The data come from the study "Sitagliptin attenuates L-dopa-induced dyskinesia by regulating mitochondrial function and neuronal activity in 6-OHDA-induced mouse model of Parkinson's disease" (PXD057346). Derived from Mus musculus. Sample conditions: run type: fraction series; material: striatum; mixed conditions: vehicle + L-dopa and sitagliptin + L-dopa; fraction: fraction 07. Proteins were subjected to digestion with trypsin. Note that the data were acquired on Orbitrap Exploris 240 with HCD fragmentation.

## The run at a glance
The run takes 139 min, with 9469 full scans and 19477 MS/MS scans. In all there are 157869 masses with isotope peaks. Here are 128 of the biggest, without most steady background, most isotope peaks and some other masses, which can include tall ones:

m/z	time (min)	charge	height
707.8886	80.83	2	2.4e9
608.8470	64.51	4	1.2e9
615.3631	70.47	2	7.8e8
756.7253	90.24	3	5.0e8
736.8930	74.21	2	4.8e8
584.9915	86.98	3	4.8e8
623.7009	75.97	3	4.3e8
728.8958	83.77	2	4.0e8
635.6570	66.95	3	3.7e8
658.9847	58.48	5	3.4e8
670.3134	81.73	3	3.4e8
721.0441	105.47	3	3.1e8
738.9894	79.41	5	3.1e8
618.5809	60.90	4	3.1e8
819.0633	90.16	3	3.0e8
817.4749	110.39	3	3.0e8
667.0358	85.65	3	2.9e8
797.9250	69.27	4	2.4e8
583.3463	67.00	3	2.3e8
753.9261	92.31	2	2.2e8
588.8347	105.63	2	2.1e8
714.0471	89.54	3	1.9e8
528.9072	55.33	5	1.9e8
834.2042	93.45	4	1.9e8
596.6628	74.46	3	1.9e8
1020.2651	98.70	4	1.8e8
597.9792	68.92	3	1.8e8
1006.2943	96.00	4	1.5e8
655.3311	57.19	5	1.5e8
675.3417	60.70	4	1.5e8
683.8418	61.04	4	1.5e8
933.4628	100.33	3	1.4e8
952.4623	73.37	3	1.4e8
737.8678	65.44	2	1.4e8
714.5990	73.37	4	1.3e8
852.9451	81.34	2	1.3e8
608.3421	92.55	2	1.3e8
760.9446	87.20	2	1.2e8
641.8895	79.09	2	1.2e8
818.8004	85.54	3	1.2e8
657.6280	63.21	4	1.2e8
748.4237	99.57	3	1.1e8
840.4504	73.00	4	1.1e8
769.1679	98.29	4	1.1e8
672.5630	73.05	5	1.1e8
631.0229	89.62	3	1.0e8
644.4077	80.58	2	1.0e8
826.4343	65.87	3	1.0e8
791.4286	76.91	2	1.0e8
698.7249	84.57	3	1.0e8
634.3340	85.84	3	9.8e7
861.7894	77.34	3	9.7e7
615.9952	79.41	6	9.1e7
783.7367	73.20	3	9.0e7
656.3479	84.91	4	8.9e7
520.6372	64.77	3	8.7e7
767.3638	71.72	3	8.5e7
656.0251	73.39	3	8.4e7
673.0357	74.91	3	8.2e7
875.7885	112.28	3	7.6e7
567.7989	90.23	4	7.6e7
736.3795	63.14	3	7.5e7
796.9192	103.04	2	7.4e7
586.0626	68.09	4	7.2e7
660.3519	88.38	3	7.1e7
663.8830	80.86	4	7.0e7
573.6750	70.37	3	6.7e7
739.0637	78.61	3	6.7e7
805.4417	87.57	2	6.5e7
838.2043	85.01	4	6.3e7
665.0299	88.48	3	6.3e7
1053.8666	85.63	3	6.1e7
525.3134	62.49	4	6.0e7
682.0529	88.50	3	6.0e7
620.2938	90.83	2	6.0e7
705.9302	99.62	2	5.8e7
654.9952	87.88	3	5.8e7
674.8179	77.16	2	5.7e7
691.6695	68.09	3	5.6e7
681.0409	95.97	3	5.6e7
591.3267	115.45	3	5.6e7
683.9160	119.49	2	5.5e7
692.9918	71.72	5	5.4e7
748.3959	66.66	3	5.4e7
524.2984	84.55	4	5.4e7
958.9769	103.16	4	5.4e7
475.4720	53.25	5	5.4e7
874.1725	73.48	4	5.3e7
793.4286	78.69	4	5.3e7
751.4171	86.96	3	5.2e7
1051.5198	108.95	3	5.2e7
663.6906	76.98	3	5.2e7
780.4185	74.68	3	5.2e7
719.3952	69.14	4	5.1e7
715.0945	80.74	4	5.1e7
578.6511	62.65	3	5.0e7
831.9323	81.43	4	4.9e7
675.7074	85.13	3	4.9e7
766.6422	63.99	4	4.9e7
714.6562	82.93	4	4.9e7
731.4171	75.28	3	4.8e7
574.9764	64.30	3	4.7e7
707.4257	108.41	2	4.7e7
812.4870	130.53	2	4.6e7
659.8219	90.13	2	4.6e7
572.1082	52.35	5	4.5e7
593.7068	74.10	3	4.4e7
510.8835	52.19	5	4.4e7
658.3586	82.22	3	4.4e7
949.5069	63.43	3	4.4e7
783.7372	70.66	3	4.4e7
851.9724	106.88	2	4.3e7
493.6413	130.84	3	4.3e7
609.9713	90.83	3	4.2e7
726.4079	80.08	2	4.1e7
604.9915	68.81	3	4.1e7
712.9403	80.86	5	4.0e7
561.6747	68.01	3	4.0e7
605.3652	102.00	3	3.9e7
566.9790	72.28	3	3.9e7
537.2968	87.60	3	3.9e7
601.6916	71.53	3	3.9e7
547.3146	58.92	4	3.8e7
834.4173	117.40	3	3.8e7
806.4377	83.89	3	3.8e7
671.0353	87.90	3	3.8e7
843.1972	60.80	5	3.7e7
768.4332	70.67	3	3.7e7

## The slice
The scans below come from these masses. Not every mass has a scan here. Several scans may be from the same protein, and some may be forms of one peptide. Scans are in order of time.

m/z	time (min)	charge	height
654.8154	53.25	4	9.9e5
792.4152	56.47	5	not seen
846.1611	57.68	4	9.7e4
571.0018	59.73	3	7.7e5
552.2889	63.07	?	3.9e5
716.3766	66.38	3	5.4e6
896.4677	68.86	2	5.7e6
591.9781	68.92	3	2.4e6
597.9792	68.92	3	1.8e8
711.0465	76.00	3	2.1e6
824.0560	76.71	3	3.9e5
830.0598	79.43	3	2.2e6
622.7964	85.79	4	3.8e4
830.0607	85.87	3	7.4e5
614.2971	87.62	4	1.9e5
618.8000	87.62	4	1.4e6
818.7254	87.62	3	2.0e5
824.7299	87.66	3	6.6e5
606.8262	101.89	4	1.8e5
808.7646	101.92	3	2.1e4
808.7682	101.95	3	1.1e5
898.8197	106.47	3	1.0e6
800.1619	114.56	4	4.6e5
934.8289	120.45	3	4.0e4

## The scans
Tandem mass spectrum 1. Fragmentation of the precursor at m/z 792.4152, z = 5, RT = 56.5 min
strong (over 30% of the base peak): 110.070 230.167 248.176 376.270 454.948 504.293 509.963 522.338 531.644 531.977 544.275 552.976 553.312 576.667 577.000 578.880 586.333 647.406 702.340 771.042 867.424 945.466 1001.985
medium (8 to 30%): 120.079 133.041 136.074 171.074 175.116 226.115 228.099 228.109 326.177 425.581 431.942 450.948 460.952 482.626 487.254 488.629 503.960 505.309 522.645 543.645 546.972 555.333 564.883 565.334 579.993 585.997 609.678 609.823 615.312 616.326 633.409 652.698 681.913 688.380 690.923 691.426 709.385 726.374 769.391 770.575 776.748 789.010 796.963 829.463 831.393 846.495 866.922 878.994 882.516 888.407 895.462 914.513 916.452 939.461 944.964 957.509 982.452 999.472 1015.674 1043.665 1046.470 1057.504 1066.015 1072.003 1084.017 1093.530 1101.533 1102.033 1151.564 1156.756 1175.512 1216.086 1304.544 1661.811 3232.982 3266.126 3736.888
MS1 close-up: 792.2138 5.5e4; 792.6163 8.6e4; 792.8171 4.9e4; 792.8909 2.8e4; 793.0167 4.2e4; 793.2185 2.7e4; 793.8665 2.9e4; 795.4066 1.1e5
Top hit: [TMT6plex]-K[TMT6plex]LETLLHSM[Oxidation]EVAQNGVAK[TMT6plex]EEGTGESAGGSPAR as its M+1 isotope (95%)
Protein: Syntaphilin (Snph, Q80U23)
Peak labels:
  110.070 imm H
  175.116 y1
  230.167 intact tag
  326.177 y3-NH3
  431.942 b7+++
  460.952 b8+++
  487.254 y5
  509.963 b9+++
  522.338 b5++
  544.275 y6
  552.976 b10+++
  553.312 b10+++ M+1
  578.880 b6++
  585.997 b11+++
  586.333 b11+++ M+1
  609.678 b12+++
  615.312 y7
  647.406 b7++
  681.913 b8-H2O++
  690.923 b8++
  691.426 b8++ M+1
  702.340 y8
  709.385 b15+++
  866.922 y16++
  867.424 y16++ M+1
  888.407 y10
  916.452 y17++
  944.964 y18++
  945.466 y18++ M+1
  1001.985 y19++
  1015.674 a5
  1043.665 b5
  1046.470 y12
  1057.504 y20-NH3++
  1066.015 y20++
  1101.533 y21++
  1102.033 y21++ M+1
  1156.756 b6
  1175.512 y13
  1304.544 y14
  1661.811 y15

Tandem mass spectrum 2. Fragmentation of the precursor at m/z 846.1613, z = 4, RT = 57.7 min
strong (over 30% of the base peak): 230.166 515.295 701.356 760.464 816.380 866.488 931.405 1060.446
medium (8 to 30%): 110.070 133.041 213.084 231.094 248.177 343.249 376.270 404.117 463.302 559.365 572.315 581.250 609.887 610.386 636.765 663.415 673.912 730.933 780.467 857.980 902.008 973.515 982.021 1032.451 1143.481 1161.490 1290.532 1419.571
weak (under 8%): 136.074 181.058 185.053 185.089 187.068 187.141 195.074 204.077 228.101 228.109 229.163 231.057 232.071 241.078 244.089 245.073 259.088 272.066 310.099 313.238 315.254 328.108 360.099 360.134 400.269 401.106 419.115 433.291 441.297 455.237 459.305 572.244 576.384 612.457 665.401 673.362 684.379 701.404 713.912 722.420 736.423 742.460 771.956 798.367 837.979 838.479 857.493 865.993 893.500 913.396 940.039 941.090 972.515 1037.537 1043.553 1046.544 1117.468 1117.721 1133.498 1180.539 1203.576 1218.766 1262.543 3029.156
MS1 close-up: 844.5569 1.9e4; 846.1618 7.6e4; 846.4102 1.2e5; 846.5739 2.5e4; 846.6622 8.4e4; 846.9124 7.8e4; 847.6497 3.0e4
Top hit: [TMT6plex]-IGDGEDDETEEC[Carbamidomethyl]AGDVNQTK[TMT6plex]PSLSK[TMT6plex] (99%)
Protein: C-Jun-amino-terminal kinase-interacting protein 3 (Mapk8ip3, Q9ESN9)
Peak labels:
  133.041 imm C(cam)
  185.089 internal PS
  187.068 internal GE
  204.077 internal C[Carbamidomethyl]A-CO
  213.084 internal ET-H2O
  230.166 intact tag
  231.057 internal DD
  231.094 internal ET
  232.071 internal C[Carbamidomethyl]A
  241.078 internal EE-H2O
  244.089 internal AGD
  245.073 internal ED
  259.088 internal EE
  315.254 a1
  343.249 b1
  360.099 internal EDD
  360.134 internal ETE
  376.270 y1
  400.269 b2
  401.106 internal EEC[Carbamidomethyl]-H2O
  404.117 internal C[Carbamidomethyl]AGD
  419.115 internal EEC[Carbamidomethyl]
  441.297 internal TK[TMT6plex]-H2O
  459.305 internal TK[TMT6plex]
  463.302 y2
  515.295 b3
  559.365 y6++
  572.315 b4
  576.384 y3
  609.887 y7++
  610.386 y7++ M+1
  663.415 y4
  665.401 y8-NH3++
  673.362 a5
  673.912 y8++
  701.356 b5
  701.404 internal NQTK[TMT6plex]
  722.420 y9-NH3++
  730.933 y9++
  742.460 y5-H2O
  760.464 y5
  771.956 y10-NH3++
  780.467 y10++
  798.367 b6-H2O
  816.380 b6
  837.979 y11++
  838.479 y11++ M+1
  857.493 y12-H2O++
  857.980 y12-NH3++
  866.488 y12++
  893.500 y13-NH3++
  902.008 y13++
  913.396 b7-H2O
  931.405 b7
  973.515 y14-NH3++
  982.021 y14++
  1032.451 a8
  1037.537 y15-H2O++
  1046.544 y15++
  1060.446 b8
  1117.721 y6
  1133.498 a9
  1143.481 b9-H2O
  1161.490 b9
  1218.766 y7
  1262.543 a10
  1290.532 b10
  1419.571 b11

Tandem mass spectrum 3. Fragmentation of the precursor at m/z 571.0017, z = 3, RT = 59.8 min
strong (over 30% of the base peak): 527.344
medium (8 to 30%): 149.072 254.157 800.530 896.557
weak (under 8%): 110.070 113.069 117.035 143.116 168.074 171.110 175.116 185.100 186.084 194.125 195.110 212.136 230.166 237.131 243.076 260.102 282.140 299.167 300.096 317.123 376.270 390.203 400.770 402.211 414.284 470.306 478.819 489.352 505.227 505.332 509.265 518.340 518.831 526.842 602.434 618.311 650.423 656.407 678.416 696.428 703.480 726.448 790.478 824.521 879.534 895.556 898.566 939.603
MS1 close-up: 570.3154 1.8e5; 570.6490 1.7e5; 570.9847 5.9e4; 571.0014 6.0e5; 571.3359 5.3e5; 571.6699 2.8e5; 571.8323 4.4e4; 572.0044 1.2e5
Top hit: MQGILDPRPTIIK[TMT6plex] (99%)
Protein: Gephyrin (Gphn, Q8BUV3)
Peak labels:
  143.116 internal GI-CO
  171.110 internal GI
  186.084 internal QG
  230.166 intact tag
  243.076 b2-NH3
  254.157 internal PR
  260.102 b2
  299.167 internal QGI
  300.096 b3-NH3
  317.123 b3
  376.270 y1
  400.770 y5++
  470.306 y6-NH3++
  478.819 y6++
  489.352 y2
  518.340 y7-H2O++
  518.831 y7-NH3++
  527.344 y7++
  602.434 y3
  678.416 internal PRPTII
  703.480 y4
  726.448 y11++
  790.478 y12++
  800.530 y5
  939.603 y6-NH3

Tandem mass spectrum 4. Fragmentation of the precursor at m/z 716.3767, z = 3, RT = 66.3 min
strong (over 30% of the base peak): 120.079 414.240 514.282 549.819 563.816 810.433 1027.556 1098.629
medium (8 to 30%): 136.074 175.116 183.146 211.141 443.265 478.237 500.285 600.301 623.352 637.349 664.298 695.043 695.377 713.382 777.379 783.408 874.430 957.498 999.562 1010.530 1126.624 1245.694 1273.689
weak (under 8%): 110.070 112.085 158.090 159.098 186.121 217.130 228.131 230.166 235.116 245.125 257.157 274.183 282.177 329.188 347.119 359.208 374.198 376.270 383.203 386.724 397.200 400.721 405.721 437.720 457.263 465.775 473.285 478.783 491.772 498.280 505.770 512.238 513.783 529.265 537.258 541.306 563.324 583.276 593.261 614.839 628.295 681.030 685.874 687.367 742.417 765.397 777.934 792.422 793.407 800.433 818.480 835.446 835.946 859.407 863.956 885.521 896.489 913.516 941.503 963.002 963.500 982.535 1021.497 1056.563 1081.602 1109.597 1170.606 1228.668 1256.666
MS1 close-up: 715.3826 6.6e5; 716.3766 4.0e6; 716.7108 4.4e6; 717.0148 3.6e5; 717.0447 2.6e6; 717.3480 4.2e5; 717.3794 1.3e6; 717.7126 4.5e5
Top hit: [TMT6plex]-ERPTSLNVFPLADGM[Oxidation]VR (99%)
Protein: C-Jun-amino-terminal kinase-interacting protein 3 (Mapk8ip3, Q9ESN9)
Peak labels:
  112.085 imm R-NH3
  120.079 imm F
  158.090 y1-NH3
  175.116 y1
  183.146 internal PL-CO
  211.141 internal PL
  217.130 internal FP-CO
  228.131 internal LN
  230.166 intact tag
  245.125 internal FP
  257.157 y2-NH3
  274.183 y2
  282.177 internal PLA
  359.208 b1
  397.200 internal PLAD
  400.721 b5++
  405.721 y8-CH4SO++
  414.240 y4-CH4SO
  437.720 y8++
  457.263 b6++
  478.237 y4
  498.280 b2-NH3
  505.770 b7-NH3++
  514.282 b7++
  529.265 y5-CH4SO
  563.816 b8++
  593.261 y5
  600.301 y6-CH4SO
  637.349 b9++
  664.298 y6
  685.874 b10++
  695.043 precursor-CH4SO+++
  695.377 precursor-CH4SO+++ M+1
  713.382 y7-CH4SO
  742.417 b11++
  777.379 y7
  777.934 b12++
  783.408 b5-NH3
  800.433 b5
  810.433 y8-CH4SO
  835.446 b13++
  835.946 b13++ M+1
  863.956 b14++
  874.430 y8
  885.521 a6
  896.489 b6-NH3
  913.516 b6
  957.498 y9-CH4SO
  999.562 a7
  1010.530 b7-NH3
  1021.497 y9
  1027.556 b7
  1056.563 y10-CH4SO
  1098.629 a8
  1109.597 b8-NH3
  1126.624 b8
  1170.606 y11-CH4SO
  1245.694 a9
  1256.666 b9-NH3
  1273.689 b9

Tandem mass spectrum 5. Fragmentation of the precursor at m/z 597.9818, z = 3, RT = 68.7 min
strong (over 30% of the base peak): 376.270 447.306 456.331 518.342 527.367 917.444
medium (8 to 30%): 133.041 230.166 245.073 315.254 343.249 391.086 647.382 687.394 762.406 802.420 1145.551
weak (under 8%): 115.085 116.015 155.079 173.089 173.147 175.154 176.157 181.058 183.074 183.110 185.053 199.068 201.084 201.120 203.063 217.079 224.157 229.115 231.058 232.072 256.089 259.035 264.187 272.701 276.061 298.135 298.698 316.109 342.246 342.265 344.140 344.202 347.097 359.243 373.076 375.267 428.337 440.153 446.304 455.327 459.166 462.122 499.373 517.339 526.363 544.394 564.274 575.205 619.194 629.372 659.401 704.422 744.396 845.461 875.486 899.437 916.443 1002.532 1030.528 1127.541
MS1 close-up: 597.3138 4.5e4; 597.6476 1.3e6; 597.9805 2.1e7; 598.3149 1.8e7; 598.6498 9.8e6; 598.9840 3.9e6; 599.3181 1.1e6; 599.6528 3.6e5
Top hit: [TMT6plex]-ILAC[Carbamidomethyl]DDLDEAAK[TMT6plex] (99%)
Protein: Succinate--CoA ligase [ADP-forming] subunit beta, mitochondrial (Sucla2, Q9Z2I9)
Peak labels:
  133.041 imm C(cam)
  173.089 internal EA-CO
  183.074 internal EA-H2O
  201.084 internal EA
  201.120 internal DL-CO
  203.063 internal DD-CO
  217.079 internal DE-CO
  224.157 y2++
  229.115 internal DL
  230.166 intact tag
  231.058 internal DD
  232.072 internal AC[Carbamidomethyl]
  245.073 internal DE
  276.061 internal C[Carbamidomethyl]D
  315.254 a1
  316.109 internal DEA
  343.249 b1
  344.140 internal DDL
  347.097 internal AC[Carbamidomethyl]D
  359.243 y1-NH3
  376.270 y1
  391.086 internal C[Carbamidomethyl]DD
  428.337 a2
  447.306 y2
  456.331 b2
  459.166 internal DDLD
  462.122 internal AC[Carbamidomethyl]DD
  499.373 a3
  518.342 y3
  527.367 b3
  629.372 y4-H2O
  647.382 y4
  659.401 a4
  687.394 b4
  744.396 y5-H2O
  762.406 y5
  802.420 b5
  875.486 y6
  899.437 b6-H2O
  917.444 b6
  1002.532 a7
  1030.528 b7
  1127.541 b8-H2O
  1145.551 b8

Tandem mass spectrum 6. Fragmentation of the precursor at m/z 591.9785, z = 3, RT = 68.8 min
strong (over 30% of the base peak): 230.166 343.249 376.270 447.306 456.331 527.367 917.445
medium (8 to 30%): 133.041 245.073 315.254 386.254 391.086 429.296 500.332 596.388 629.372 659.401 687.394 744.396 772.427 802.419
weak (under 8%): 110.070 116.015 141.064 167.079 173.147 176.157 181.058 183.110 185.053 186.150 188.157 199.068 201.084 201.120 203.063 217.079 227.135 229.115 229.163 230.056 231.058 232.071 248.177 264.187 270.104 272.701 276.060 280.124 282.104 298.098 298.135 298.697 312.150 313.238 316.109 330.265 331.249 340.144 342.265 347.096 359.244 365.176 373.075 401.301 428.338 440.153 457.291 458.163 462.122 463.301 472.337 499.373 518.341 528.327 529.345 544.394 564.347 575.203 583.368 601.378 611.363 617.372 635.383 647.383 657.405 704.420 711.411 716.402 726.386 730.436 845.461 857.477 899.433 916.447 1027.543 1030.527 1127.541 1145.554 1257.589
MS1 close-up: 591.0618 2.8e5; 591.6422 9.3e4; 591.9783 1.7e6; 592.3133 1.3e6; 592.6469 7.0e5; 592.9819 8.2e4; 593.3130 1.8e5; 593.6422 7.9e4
Compared with scan 5, this peptide measures about 18.01 Da lighter. Shared peaks include that scan's b4, b5, b6, b7, b8, y1, y2 and y3. Shifted by that mass: that scan's y4 to 629.372, y5 to 744.396, y6 to 857.477.
Top hit: [TMT6plex]-ILAC[Carbamidomethyl]DDLDE[Dehydrated]AAK[TMT6plex] (70%); else [TMT6plex]-ILAC[Carbamidomethyl]DDLD[Dehydrated]EAAK[TMT6plex] (15%)
The site of the modification is ambiguous.
Protein: Succinate--CoA ligase [ADP-forming] subunit beta, mitochondrial (Sucla2, Q9Z2I9)
Peak labels under the best match:
  133.041 imm C(cam)
  201.120 internal DL-CO
  203.063 internal DD-CO
  229.115 internal DL
  230.166 intact tag
  231.058 internal DD
  232.071 internal AC[Carbamidomethyl]
  276.060 internal C[Carbamidomethyl]D
  298.098 internal DE[Dehydrated]A
  315.254 a1
  340.144 internal LDE[Dehydrated]
  343.249 b1
  347.096 internal AC[Carbamidomethyl]D
  359.244 y1-NH3
  376.270 y1
  391.086 internal C[Carbamidomethyl]DD
  428.338 a2
  429.296 y2-H2O
  447.306 y2
  456.331 b2
  462.122 internal AC[Carbamidomethyl]DD
  499.373 a3
  500.332 y3-H2O
  518.341 y3
  527.367 b3
  611.363 y4-H2O
  629.372 y4
  659.401 a4
  687.394 b4
  726.386 y5-H2O
  744.396 y5
  802.419 b5
  857.477 y6
  899.433 b6-H2O
  917.445 b6
  1030.527 b7
  1127.541 b8-H2O
  1145.554 b8

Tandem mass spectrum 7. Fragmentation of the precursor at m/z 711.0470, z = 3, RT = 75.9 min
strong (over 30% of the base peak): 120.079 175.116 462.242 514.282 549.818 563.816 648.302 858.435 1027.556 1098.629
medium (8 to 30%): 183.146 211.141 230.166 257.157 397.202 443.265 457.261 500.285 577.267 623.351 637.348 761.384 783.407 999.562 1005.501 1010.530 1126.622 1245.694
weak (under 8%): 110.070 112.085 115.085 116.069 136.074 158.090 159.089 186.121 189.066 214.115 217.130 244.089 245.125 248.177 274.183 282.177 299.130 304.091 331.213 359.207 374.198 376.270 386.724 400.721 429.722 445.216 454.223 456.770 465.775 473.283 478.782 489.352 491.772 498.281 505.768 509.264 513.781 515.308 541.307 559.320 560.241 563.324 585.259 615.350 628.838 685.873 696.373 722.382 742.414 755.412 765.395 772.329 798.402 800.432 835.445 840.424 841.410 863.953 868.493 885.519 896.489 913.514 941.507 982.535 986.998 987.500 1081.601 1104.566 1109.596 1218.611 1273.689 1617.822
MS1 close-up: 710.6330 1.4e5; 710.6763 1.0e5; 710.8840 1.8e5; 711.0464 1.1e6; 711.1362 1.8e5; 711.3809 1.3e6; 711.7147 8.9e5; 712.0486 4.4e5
Against scan 4, this peptide measures about 15.99 Da lighter. Recurring here: that scan's b9, b9++, b10++, b11++, b13++, b14++, y1 and y2. Shifted by that mass: that scan's y4 to 462.242, y5 to 577.267, y6 to 648.302, y7 to 761.384, y8 to 858.435.
Top hit: [TMT6plex]-ERPTSLNVFPLADGMVR (99%)
Protein: C-Jun-amino-terminal kinase-interacting protein 3 (Mapk8ip3, Q9ESN9)
Peak labels:
  112.085 imm R-NH3
  120.079 imm F
  158.090 y1-NH3
  175.116 y1
  183.146 internal PL-CO
  186.121 internal NV-CO
  189.066 internal GM
  211.141 internal PL
  214.115 internal NV
  217.130 internal FP-CO
  230.166 intact tag
  244.089 internal ADG
  245.125 internal FP
  257.157 y2-NH3
  274.183 y2
  282.177 internal PLA
  304.091 internal DGM
  331.213 a1
  359.207 b1
  397.202 internal PLAD
  400.721 b5++
  429.722 y8++
  445.216 y4-NH3
  454.223 internal PLADG
  457.261 b6++
  462.242 y4
  498.281 b2-NH3
  505.768 b7-NH3++
  514.282 b7++
  515.308 b2
  560.241 y5-NH3
  563.816 b8++
  577.267 y5
  585.259 internal PLADGM
  628.838 b9-NH3++
  637.348 b9++
  648.302 y6
  685.873 b10++
  696.373 b4-NH3
  742.414 b11++
  761.384 y7
  783.407 b5-NH3
  800.432 b5
  835.445 b13++
  840.424 y8-H2O
  841.410 y8-NH3
  858.435 y8
  863.953 b14++
  885.519 a6
  896.489 b6-NH3
  913.514 b6
  987.500 y9-H2O
  999.562 a7
  1005.501 y9
  1010.530 b7-NH3
  1027.556 b7
  1098.629 a8
  1104.566 y10
  1109.596 b8-NH3
  1126.622 b8
  1218.611 y11
  1245.694 a9
  1273.689 b9

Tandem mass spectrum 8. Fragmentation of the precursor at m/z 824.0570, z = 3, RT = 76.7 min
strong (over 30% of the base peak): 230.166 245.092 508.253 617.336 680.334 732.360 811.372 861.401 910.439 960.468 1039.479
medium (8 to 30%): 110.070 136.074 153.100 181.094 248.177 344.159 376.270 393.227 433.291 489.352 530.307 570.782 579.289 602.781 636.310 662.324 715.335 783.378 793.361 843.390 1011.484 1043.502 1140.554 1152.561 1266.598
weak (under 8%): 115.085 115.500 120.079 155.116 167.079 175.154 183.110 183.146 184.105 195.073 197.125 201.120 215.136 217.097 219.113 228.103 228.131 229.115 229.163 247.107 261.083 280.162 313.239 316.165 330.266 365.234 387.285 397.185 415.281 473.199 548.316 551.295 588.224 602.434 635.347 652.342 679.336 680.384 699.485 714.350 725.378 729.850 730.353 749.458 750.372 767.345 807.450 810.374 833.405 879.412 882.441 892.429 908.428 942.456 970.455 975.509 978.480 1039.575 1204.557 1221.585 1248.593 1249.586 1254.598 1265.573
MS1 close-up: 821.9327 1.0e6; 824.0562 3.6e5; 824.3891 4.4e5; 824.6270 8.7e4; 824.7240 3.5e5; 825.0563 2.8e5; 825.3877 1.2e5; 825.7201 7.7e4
Top hit: no peptide assigned

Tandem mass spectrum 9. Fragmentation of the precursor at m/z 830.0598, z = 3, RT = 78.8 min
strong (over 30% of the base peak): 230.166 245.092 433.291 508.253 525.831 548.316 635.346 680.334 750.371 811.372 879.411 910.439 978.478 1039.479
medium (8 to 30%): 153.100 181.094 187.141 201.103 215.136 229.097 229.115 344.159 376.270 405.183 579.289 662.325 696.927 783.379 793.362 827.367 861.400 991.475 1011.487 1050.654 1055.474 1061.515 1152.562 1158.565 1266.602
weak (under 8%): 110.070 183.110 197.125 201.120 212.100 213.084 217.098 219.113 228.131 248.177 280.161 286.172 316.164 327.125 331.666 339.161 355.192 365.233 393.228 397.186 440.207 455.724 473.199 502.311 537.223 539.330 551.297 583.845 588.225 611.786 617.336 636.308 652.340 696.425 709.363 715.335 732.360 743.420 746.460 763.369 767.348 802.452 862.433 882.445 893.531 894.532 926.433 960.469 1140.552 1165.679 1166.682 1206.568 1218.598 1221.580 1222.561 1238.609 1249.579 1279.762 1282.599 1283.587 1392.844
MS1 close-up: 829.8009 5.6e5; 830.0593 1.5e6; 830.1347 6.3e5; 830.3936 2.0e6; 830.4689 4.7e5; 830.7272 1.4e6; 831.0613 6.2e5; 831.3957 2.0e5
Top hit: [TMT6plex]-YDATMVEINPM[Oxidation]VEDSDGK[TMT6plex] (99%)
Protein: Succinate--CoA ligase [ADP-forming] subunit beta, mitochondrial (Sucla2, Q9Z2I9)
Peak labels:
  201.120 internal VE-CO
  212.100 internal NP
  217.098 internal PM[Oxidation]-CO
  228.131 internal IN
  229.115 internal VE
  230.166 intact tag
  245.092 internal PM[Oxidation]
  344.159 internal PM[Oxidation]V
  365.233 a1
  376.270 y1
  393.228 b1
  433.291 y2
  440.207 y6++
  473.199 internal PM[Oxidation]VE
  508.253 b2
  548.316 y3
  551.297 a3
  579.289 b3
  588.225 internal PM[Oxidation]VED
  611.786 y9++
  617.336 y4-H2O
  635.346 y4
  652.340 a4
  662.325 b4-H2O
  680.334 b4
  732.360 y5-H2O
  750.371 y5
  783.379 a5
  793.362 b5-H2O
  811.372 b5
  861.400 y6-H2O
  879.411 y6
  882.445 a6
  910.439 b6
  960.469 y7-H2O
  978.478 y7
  1011.487 a7
  1039.479 b7
  1061.515 y8-CH4SO
  1152.562 b8
  1158.565 y9-CH4SO
  1222.561 y9
  1238.609 a9
  1249.579 b9-NH3
  1266.602 b9

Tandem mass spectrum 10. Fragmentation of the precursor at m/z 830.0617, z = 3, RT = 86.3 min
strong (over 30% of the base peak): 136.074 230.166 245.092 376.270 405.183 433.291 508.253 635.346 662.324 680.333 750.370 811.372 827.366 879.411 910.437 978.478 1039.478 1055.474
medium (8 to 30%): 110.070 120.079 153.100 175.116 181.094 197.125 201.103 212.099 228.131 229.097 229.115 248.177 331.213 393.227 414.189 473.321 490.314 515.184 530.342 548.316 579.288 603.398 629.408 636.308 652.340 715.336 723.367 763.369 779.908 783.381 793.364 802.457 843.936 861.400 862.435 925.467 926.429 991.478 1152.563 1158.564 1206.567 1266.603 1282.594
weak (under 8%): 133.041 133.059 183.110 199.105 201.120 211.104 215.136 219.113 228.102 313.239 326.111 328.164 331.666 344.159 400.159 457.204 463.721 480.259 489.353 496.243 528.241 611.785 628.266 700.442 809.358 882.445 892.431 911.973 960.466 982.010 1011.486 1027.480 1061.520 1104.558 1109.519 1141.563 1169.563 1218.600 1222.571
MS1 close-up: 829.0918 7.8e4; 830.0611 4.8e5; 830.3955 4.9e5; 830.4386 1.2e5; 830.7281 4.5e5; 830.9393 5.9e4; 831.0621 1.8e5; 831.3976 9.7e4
The same precursor as scan 9, but 7 min later. A modification may sit on another residue here, which would move the fragments between the two sites. Recurring here: that scan's b4, y1, y2, y3, y4, y5, y6 and y7.
Top hit: [TMT6plex]-YDATM[Oxidation]VEINPMVEDSDGK[TMT6plex] (90%); else [TMT6plex]-YDATMVEINPM[Oxidation]VEDSDGK[TMT6plex] (10%)
The site of the modification is ambiguous.
Protein: Succinate--CoA ligase [ADP-forming] subunit beta, mitochondrial (Sucla2, Q9Z2I9)
Peak labels under the best match:
  136.074 imm Y
  201.103 internal PM-CO
  201.120 internal VE-CO
  211.104 internal VE-H2O
  212.099 internal NP
  228.131 internal IN
  229.097 internal PM
  229.115 internal VE
  230.166 intact tag
  328.164 internal PMV
  376.270 y1
  393.227 b1
  433.291 y2
  457.204 internal PMVE
  480.259 a2
  508.253 b2
  548.316 y3
  579.288 b3
  635.346 y4
  652.340 a4
  662.324 b4-H2O
  680.333 b4
  750.370 y5
  763.369 b5-CH4SO
  809.358 b5-H2O
  827.366 b5
  861.400 y6-H2O
  862.435 b6-CH4SO
  879.411 y6
  926.429 b6
  960.466 y7-H2O
  978.478 y7
  991.478 b7-CH4SO
  1027.480 a7
  1055.474 b7
  1104.558 b8-CH4SO
  1109.519 y8
  1206.567 y9
  1218.600 b9-CH4SO
  1282.594 b9

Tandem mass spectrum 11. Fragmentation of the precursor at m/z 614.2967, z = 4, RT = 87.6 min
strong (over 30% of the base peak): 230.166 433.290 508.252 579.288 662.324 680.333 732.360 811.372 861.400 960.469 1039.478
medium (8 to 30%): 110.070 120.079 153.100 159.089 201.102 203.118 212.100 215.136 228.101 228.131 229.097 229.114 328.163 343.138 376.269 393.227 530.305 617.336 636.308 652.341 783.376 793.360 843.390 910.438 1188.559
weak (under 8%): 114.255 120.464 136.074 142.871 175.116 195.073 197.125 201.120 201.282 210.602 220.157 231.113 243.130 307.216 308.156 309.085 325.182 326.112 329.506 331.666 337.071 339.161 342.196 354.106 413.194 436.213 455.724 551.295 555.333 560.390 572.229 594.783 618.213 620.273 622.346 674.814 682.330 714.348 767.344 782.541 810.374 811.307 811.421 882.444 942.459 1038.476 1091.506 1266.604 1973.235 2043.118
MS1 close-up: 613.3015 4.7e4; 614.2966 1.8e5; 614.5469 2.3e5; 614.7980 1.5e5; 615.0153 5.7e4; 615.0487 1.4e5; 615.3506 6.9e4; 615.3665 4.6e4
Relative to scan 9, this peptide measures about 34.00 Da lighter. Recurring here: scan 9's b3, b4, b5, b6, b7, b9, y1 and y2. Shifted by that mass, divided by the ion's charge: scan 9's y9 to 1188.559, y9++ to 594.783.
Top hit: [TMT6plex]-YDATMVEINPMVEDSD[Dehydrated]GK[TMT6plex] (85%)
Protein: Succinate--CoA ligase [ADP-forming] subunit beta, mitochondrial (Sucla2, Q9Z2I9)
Peak labels:
  136.074 imm Y
  201.102 internal PM-CO
  201.120 internal VE-CO
  203.118 internal MV-CO
  212.100 internal NP
  215.136 internal EI-CO
  228.131 internal IN
  229.097 internal PM
  229.114 internal VE
  230.166 intact tag
  231.113 internal MV
  243.130 internal EI
  325.182 internal INP
  328.163 internal PMV
  342.196 internal VEI
  343.138 internal NPM
  376.269 y1
  393.227 b1
  433.290 y2
  508.252 b2
  530.305 y3
  551.295 a3
  572.229 internal PMVED
  579.288 b3
  594.783 y9++
  617.336 y4
  652.341 a4
  662.324 b4-H2O
  680.333 b4
  714.348 y5-H2O
  732.360 y5
  783.376 a5
  793.360 b5-H2O
  811.372 b5
  843.390 y6-H2O
  861.400 y6
  882.444 a6
  910.438 b6
  942.459 y7-H2O
  960.469 y7
  1039.478 b7
  1091.506 y8
  1188.559 y9
  1266.604 b9

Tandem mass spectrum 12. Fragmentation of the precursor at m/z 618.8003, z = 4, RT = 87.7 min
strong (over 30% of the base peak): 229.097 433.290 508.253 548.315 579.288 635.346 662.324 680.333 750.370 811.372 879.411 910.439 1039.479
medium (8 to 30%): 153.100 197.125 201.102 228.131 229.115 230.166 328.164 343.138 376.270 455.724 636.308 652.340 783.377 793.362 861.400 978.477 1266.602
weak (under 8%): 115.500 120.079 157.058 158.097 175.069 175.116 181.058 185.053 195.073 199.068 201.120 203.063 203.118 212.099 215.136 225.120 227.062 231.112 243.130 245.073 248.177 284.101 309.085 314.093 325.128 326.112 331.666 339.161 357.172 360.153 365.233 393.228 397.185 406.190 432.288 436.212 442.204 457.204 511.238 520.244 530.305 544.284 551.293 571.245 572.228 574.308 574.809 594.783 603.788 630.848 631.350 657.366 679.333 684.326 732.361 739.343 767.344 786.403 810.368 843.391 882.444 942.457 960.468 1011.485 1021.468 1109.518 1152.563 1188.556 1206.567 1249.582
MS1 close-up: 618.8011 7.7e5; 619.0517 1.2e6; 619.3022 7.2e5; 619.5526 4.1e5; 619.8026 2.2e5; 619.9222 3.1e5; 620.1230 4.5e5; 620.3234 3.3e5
Against scan 9, this peptide measures about 15.99 Da lighter. Shared peaks include that scan's b9, y1, y2, y3, y4, y5, y6 and y7. Shifted by that mass, divided by the ion's charge: scan 9's y9 to 1206.567, y9++ to 603.788.
Top hit: [TMT6plex]-YDATMVEINPMVEDSDGK[TMT6plex] (99%)
Protein: Succinate--CoA ligase [ADP-forming] subunit beta, mitochondrial (Sucla2, Q9Z2I9)
Peak labels:
  175.069 internal DS-CO
  185.053 internal DS-H2O
  201.102 internal PM-CO
  201.120 internal VE-CO
  203.063 internal DS
  203.118 internal MV-CO
  212.099 internal NP
  215.136 internal EI-CO
  225.120 internal EI-H2O
  227.062 internal ED-H2O
  228.131 internal IN
  229.097 internal PM
  229.115 internal VE
  230.166 intact tag
  231.112 internal MV
  243.130 internal EI
  245.073 internal ED
  328.164 internal PMV
  339.161 internal EIN-H2O
  343.138 internal NPM
  357.172 internal EIN
  360.153 internal MVE
  365.233 a1
  376.270 y1
  393.228 b1
  433.290 y2
  442.204 internal NPMV
  457.204 internal PMVE
  508.253 b2
  530.305 y3-H2O
  548.315 y3
  551.293 a3
  572.228 internal PMVED
  579.288 b3
  594.783 y9-H2O++
  603.788 y9++
  635.346 y4
  652.340 a4
  662.324 b4-H2O
  680.333 b4
  732.361 y5-H2O
  750.370 y5
  783.377 a5
  793.362 b5-H2O
  811.372 b5
  861.400 y6-H2O
  879.411 y6
  882.444 a6
  910.439 b6
  960.468 y7-H2O
  978.477 y7
  1011.485 a7
  1021.468 b7-H2O
  1039.479 b7
  1109.518 y8
  1152.563 b8
  1188.556 y9-H2O
  1206.567 y9
  1249.582 b9-NH3
  1266.602 b9

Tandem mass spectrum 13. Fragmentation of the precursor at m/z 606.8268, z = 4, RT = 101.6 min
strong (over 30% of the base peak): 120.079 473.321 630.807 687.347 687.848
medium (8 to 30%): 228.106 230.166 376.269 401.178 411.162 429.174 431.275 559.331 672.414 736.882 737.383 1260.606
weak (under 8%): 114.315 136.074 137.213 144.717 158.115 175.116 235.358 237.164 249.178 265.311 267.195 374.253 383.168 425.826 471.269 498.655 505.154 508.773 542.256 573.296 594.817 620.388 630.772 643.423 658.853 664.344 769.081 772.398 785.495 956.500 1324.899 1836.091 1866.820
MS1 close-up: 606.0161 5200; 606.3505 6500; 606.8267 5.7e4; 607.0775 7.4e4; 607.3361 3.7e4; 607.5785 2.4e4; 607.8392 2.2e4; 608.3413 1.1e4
Top hit: [TMT6plex]-ERITSEAEDLVANFFPK[TMT6plex] (99%)
Protein: Proteasome activator complex subunit 3 (Psme3, P61290)
Peak labels:
  120.079 imm F
  230.166 intact tag
  237.164 y2++
  376.269 y1
  473.321 y2
  508.773 b7++
  573.296 b8++
  620.388 y3
  630.807 b9++
  687.347 b10++
  687.848 b10++ M+1
  736.882 b11++
  737.383 b11++ M+1
  772.398 b12++
  1260.606 b9

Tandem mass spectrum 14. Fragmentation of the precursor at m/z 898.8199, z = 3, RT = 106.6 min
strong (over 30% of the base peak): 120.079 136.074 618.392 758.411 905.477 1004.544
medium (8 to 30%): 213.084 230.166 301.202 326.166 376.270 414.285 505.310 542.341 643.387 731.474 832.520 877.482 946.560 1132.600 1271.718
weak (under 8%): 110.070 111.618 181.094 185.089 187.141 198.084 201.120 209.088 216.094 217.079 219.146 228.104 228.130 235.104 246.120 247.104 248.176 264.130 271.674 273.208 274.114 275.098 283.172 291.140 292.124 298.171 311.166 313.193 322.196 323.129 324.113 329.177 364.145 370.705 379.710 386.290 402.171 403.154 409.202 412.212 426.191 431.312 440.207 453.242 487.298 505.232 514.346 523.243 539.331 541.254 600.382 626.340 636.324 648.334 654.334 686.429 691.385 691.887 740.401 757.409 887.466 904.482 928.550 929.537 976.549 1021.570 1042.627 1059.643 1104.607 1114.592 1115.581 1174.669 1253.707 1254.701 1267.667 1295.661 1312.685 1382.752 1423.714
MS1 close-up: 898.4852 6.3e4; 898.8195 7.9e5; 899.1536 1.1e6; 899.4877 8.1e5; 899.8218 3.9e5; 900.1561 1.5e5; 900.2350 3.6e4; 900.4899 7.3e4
Top hit: [TMT6plex]-AIQTDFVQYQPDLNTILEK[TMT6plex] (99%)
Protein: Syntaphilin (Snph, Q80U23)
Peak labels:
  120.079 imm F
  136.074 imm Y
  185.089 internal PD-CO
  198.084 internal NT-H2O
  213.084 internal PD
  216.094 internal NT
  217.079 internal TD
  228.130 internal VQ
  230.166 intact tag
  264.130 internal QY-CO
  273.208 a1
  292.124 internal QY
  301.202 b1
  311.166 internal LNT-H2O
  326.166 internal PDL
  329.177 internal LNT
  364.145 internal TDF
  376.270 y1
  386.290 a2
  414.285 b2
  440.207 internal PDLN
  487.298 y2-H2O
  505.310 y2
  514.346 a3
  541.254 internal PDLNT
  542.341 b3
  600.382 y3-H2O
  618.392 y3
  643.387 b4
  654.334 internal PDLNTI
  691.385 y10-H2O++
  691.887 y10-H2O++ M+1
  731.474 y4
  740.401 b5-H2O
  758.411 b5
  832.520 y5
  877.482 a6
  887.466 b6-H2O
  905.477 b6
  928.550 y6-H2O
  929.537 y6-NH3
  946.560 y6
  976.549 a7
  1004.544 b7
  1059.643 y7
  1104.607 a8
  1114.592 b8-H2O
  1115.581 b8-NH3
  1132.600 b8
  1174.669 y8
  1253.707 y9-H2O
  1254.701 y9-NH3
  1267.667 a9
  1271.718 y9
  1295.661 b9
  1382.752 y10-NH3
  1423.714 b10

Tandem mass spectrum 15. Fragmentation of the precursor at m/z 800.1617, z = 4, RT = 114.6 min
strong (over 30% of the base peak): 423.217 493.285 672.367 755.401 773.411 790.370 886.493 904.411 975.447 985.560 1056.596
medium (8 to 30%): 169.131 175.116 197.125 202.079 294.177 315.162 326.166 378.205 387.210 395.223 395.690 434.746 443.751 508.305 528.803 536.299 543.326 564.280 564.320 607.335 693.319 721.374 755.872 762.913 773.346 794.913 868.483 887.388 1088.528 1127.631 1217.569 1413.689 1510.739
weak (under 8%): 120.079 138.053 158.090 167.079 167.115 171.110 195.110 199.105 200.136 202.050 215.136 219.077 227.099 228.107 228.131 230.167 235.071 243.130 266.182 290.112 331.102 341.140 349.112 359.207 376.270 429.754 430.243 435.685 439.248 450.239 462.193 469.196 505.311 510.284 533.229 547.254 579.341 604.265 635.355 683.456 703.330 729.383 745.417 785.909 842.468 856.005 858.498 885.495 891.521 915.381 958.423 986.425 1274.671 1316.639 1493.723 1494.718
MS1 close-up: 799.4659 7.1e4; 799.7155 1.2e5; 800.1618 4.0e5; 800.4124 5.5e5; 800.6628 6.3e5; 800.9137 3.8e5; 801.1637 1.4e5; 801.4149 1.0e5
Top hit: [TMT6plex]-EAIETIVAAM[Oxidation]SNLVPPVELANPENQFR (99%)
Protein: Guanine nucleotide-binding protein G(s) subunit alpha isoforms XLas (Gnas, Q6R0H7)
Peak labels:
  120.079 imm F
  158.090 y1-NH3
  167.115 internal PP-CO
  169.131 internal VP-CO
  171.110 internal VA
  175.116 y1
  195.110 internal PP
  197.125 internal VP
  199.105 internal PE-CO
  200.136 internal NL-CO
  202.079 internal SN
  215.136 internal TI
  219.077 internal AM[Oxidation]
  227.099 internal PE
  228.131 internal NL
  230.167 intact tag
  235.071 internal M[Oxidation]S
  243.130 internal IE
  290.112 internal AAM[Oxidation]
  294.177 internal VPP
  315.162 internal SNL
  326.166 internal PVE
  331.102 internal M[Oxidation]SN-H2O
  341.140 internal NPE
  349.112 internal M[Oxidation]SN
  359.207 b1
  395.690 y6++
  423.217 internal PPVE
  430.243 b2
  439.248 internal PVEL
  450.239 y3
  462.193 internal M[Oxidation]SNL
  469.196 internal PENQ
  510.284 internal PVELA
  536.299 internal PPVEL
  543.326 b3
  547.254 y4-NH3
  564.280 y4
  607.335 internal PPVELA
  672.367 b4
  693.319 y5
  745.417 a5
  755.401 b5-H2O
  755.872 y13++
  773.346 y6-NH3
  773.411 b5
  790.370 y6
  858.498 a6
  868.483 b6-H2O
  886.493 b6
  887.388 y7-NH3
  904.411 y7
  958.423 y8-NH3
  975.447 y8
  985.560 b7
  1056.596 b8
  1088.528 y9
  1127.631 b9
  1217.569 y10
  1274.671 b10
  1316.639 y11
  1413.689 y12
  1493.723 y13-NH3
  1494.718 y13-NH3 M+1
  1510.739 y13

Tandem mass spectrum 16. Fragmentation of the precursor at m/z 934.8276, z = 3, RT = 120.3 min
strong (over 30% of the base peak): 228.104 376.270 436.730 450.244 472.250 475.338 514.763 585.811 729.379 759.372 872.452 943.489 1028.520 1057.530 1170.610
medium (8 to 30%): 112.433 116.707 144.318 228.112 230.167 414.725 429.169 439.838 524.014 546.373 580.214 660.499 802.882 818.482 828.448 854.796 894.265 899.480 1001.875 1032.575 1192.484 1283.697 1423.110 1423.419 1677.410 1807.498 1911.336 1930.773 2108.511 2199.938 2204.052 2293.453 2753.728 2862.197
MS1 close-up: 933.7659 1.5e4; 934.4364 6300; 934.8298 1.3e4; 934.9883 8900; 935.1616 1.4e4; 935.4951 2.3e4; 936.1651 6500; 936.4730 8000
Top hit: [TMT6plex]-NVDSNLANLIMNEIVDNGTAVK[TMT6plex] (99%)
Protein: Spastin (Spast, Q9QYY8)
Peak labels:
  230.167 intact tag
  376.270 y1
  472.250 internal NLIM
  475.338 y2
  546.373 y3
  759.372 b5
  818.482 y6
  872.452 b6
  943.489 b7
  1032.575 y8
  1057.530 b8
  1170.610 b9
  1283.697 b10

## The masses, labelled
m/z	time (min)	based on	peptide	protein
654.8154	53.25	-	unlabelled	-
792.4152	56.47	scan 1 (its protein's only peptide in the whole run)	[TMT6plex]-K[TMT6plex]LETLLHSM[Oxidation]EVAQNGVAK[TMT6plex]EEGTGESAGGSPAR as its M+1 isotope	Snph (rests on one peptide)
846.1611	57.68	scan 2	[TMT6plex]-IGDGEDDETEEC[Carbamidomethyl]AGDVNQTK[TMT6plex]PSLSK[TMT6plex]	Mapk8ip3
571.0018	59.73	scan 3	MQGILDPRPTIIK[TMT6plex]	Gphn
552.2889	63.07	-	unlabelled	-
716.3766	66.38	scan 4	[TMT6plex]-ERPTSLNVFPLADGM[Oxidation]VR	Mapk8ip3
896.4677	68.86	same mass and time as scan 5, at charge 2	[TMT6plex]-ILAC[Carbamidomethyl]DDLDEAAK[TMT6plex]	Sucla2
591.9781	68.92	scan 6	[TMT6plex]-ILAC[Carbamidomethyl]DDLDE[Dehydrated]AAK[TMT6plex] (site uncertain)	Sucla2
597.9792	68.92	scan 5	[TMT6plex]-ILAC[Carbamidomethyl]DDLDEAAK[TMT6plex]	Sucla2
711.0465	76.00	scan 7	[TMT6plex]-ERPTSLNVFPLADGMVR	Mapk8ip3
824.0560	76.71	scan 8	unlabelled	-
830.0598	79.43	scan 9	[TMT6plex]-YDATMVEINPM[Oxidation]VEDSDGK[TMT6plex]	Sucla2
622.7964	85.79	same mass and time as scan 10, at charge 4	[TMT6plex]-YDATM[Oxidation]VEINPMVEDSDGK[TMT6plex] (site uncertain)	Sucla2
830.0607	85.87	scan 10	[TMT6plex]-YDATM[Oxidation]VEINPMVEDSDGK[TMT6plex] (site uncertain)	Sucla2
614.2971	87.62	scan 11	[TMT6plex]-YDATMVEINPMVEDSD[Dehydrated]GK[TMT6plex]	Sucla2
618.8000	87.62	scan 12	[TMT6plex]-YDATMVEINPMVEDSDGK[TMT6plex]	Sucla2
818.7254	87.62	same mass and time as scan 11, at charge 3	[TMT6plex]-YDATMVEINPMVEDSD[Dehydrated]GK[TMT6plex]	Sucla2
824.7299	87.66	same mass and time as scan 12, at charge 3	[TMT6plex]-YDATMVEINPMVEDSDGK[TMT6plex]	Sucla2
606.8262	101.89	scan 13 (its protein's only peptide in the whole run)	[TMT6plex]-ERITSEAEDLVANFFPK[TMT6plex]	Psme3 (rests on one peptide)
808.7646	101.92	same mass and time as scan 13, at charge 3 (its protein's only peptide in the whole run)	[TMT6plex]-ERITSEAEDLVANFFPK[TMT6plex]	Psme3 (rests on one peptide)
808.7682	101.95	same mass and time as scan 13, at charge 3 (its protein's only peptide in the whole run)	[TMT6plex]-ERITSEAEDLVANFFPK[TMT6plex]	Psme3 (rests on one peptide)
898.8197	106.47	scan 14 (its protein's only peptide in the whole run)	[TMT6plex]-AIQTDFVQYQPDLNTILEK[TMT6plex]	Snph (rests on one peptide)
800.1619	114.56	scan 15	[TMT6plex]-EAIETIVAAM[Oxidation]SNLVPPVELANPENQFR	Gnas
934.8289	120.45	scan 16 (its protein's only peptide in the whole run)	[TMT6plex]-NVDSNLANLIMNEIVDNGTAVK[TMT6plex]	Spast (rests on one peptide)

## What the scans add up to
- Scans 1 and 14: 2 peptides of Syntaphilin (Snph, Q80U23). These scans cover residues 176-207 and 313-331 of its 495 residues.
- Scans 2, 4 and 7: 2 peptides of C-Jun-amino-terminal kinase-interacting protein 3 (Mapk8ip3, Q9ESN9). These scans cover residues 204-220 and 1297-1321 of its 1337 residues.
- Scans 5, 6, 9, 10, 11 and 12: 2 peptides of Succinate--CoA ligase [ADP-forming] subunit beta, mitochondrial (Sucla2, Q9Z2I9). These scans cover residues 250-267 and 427-438 of its 463 residues.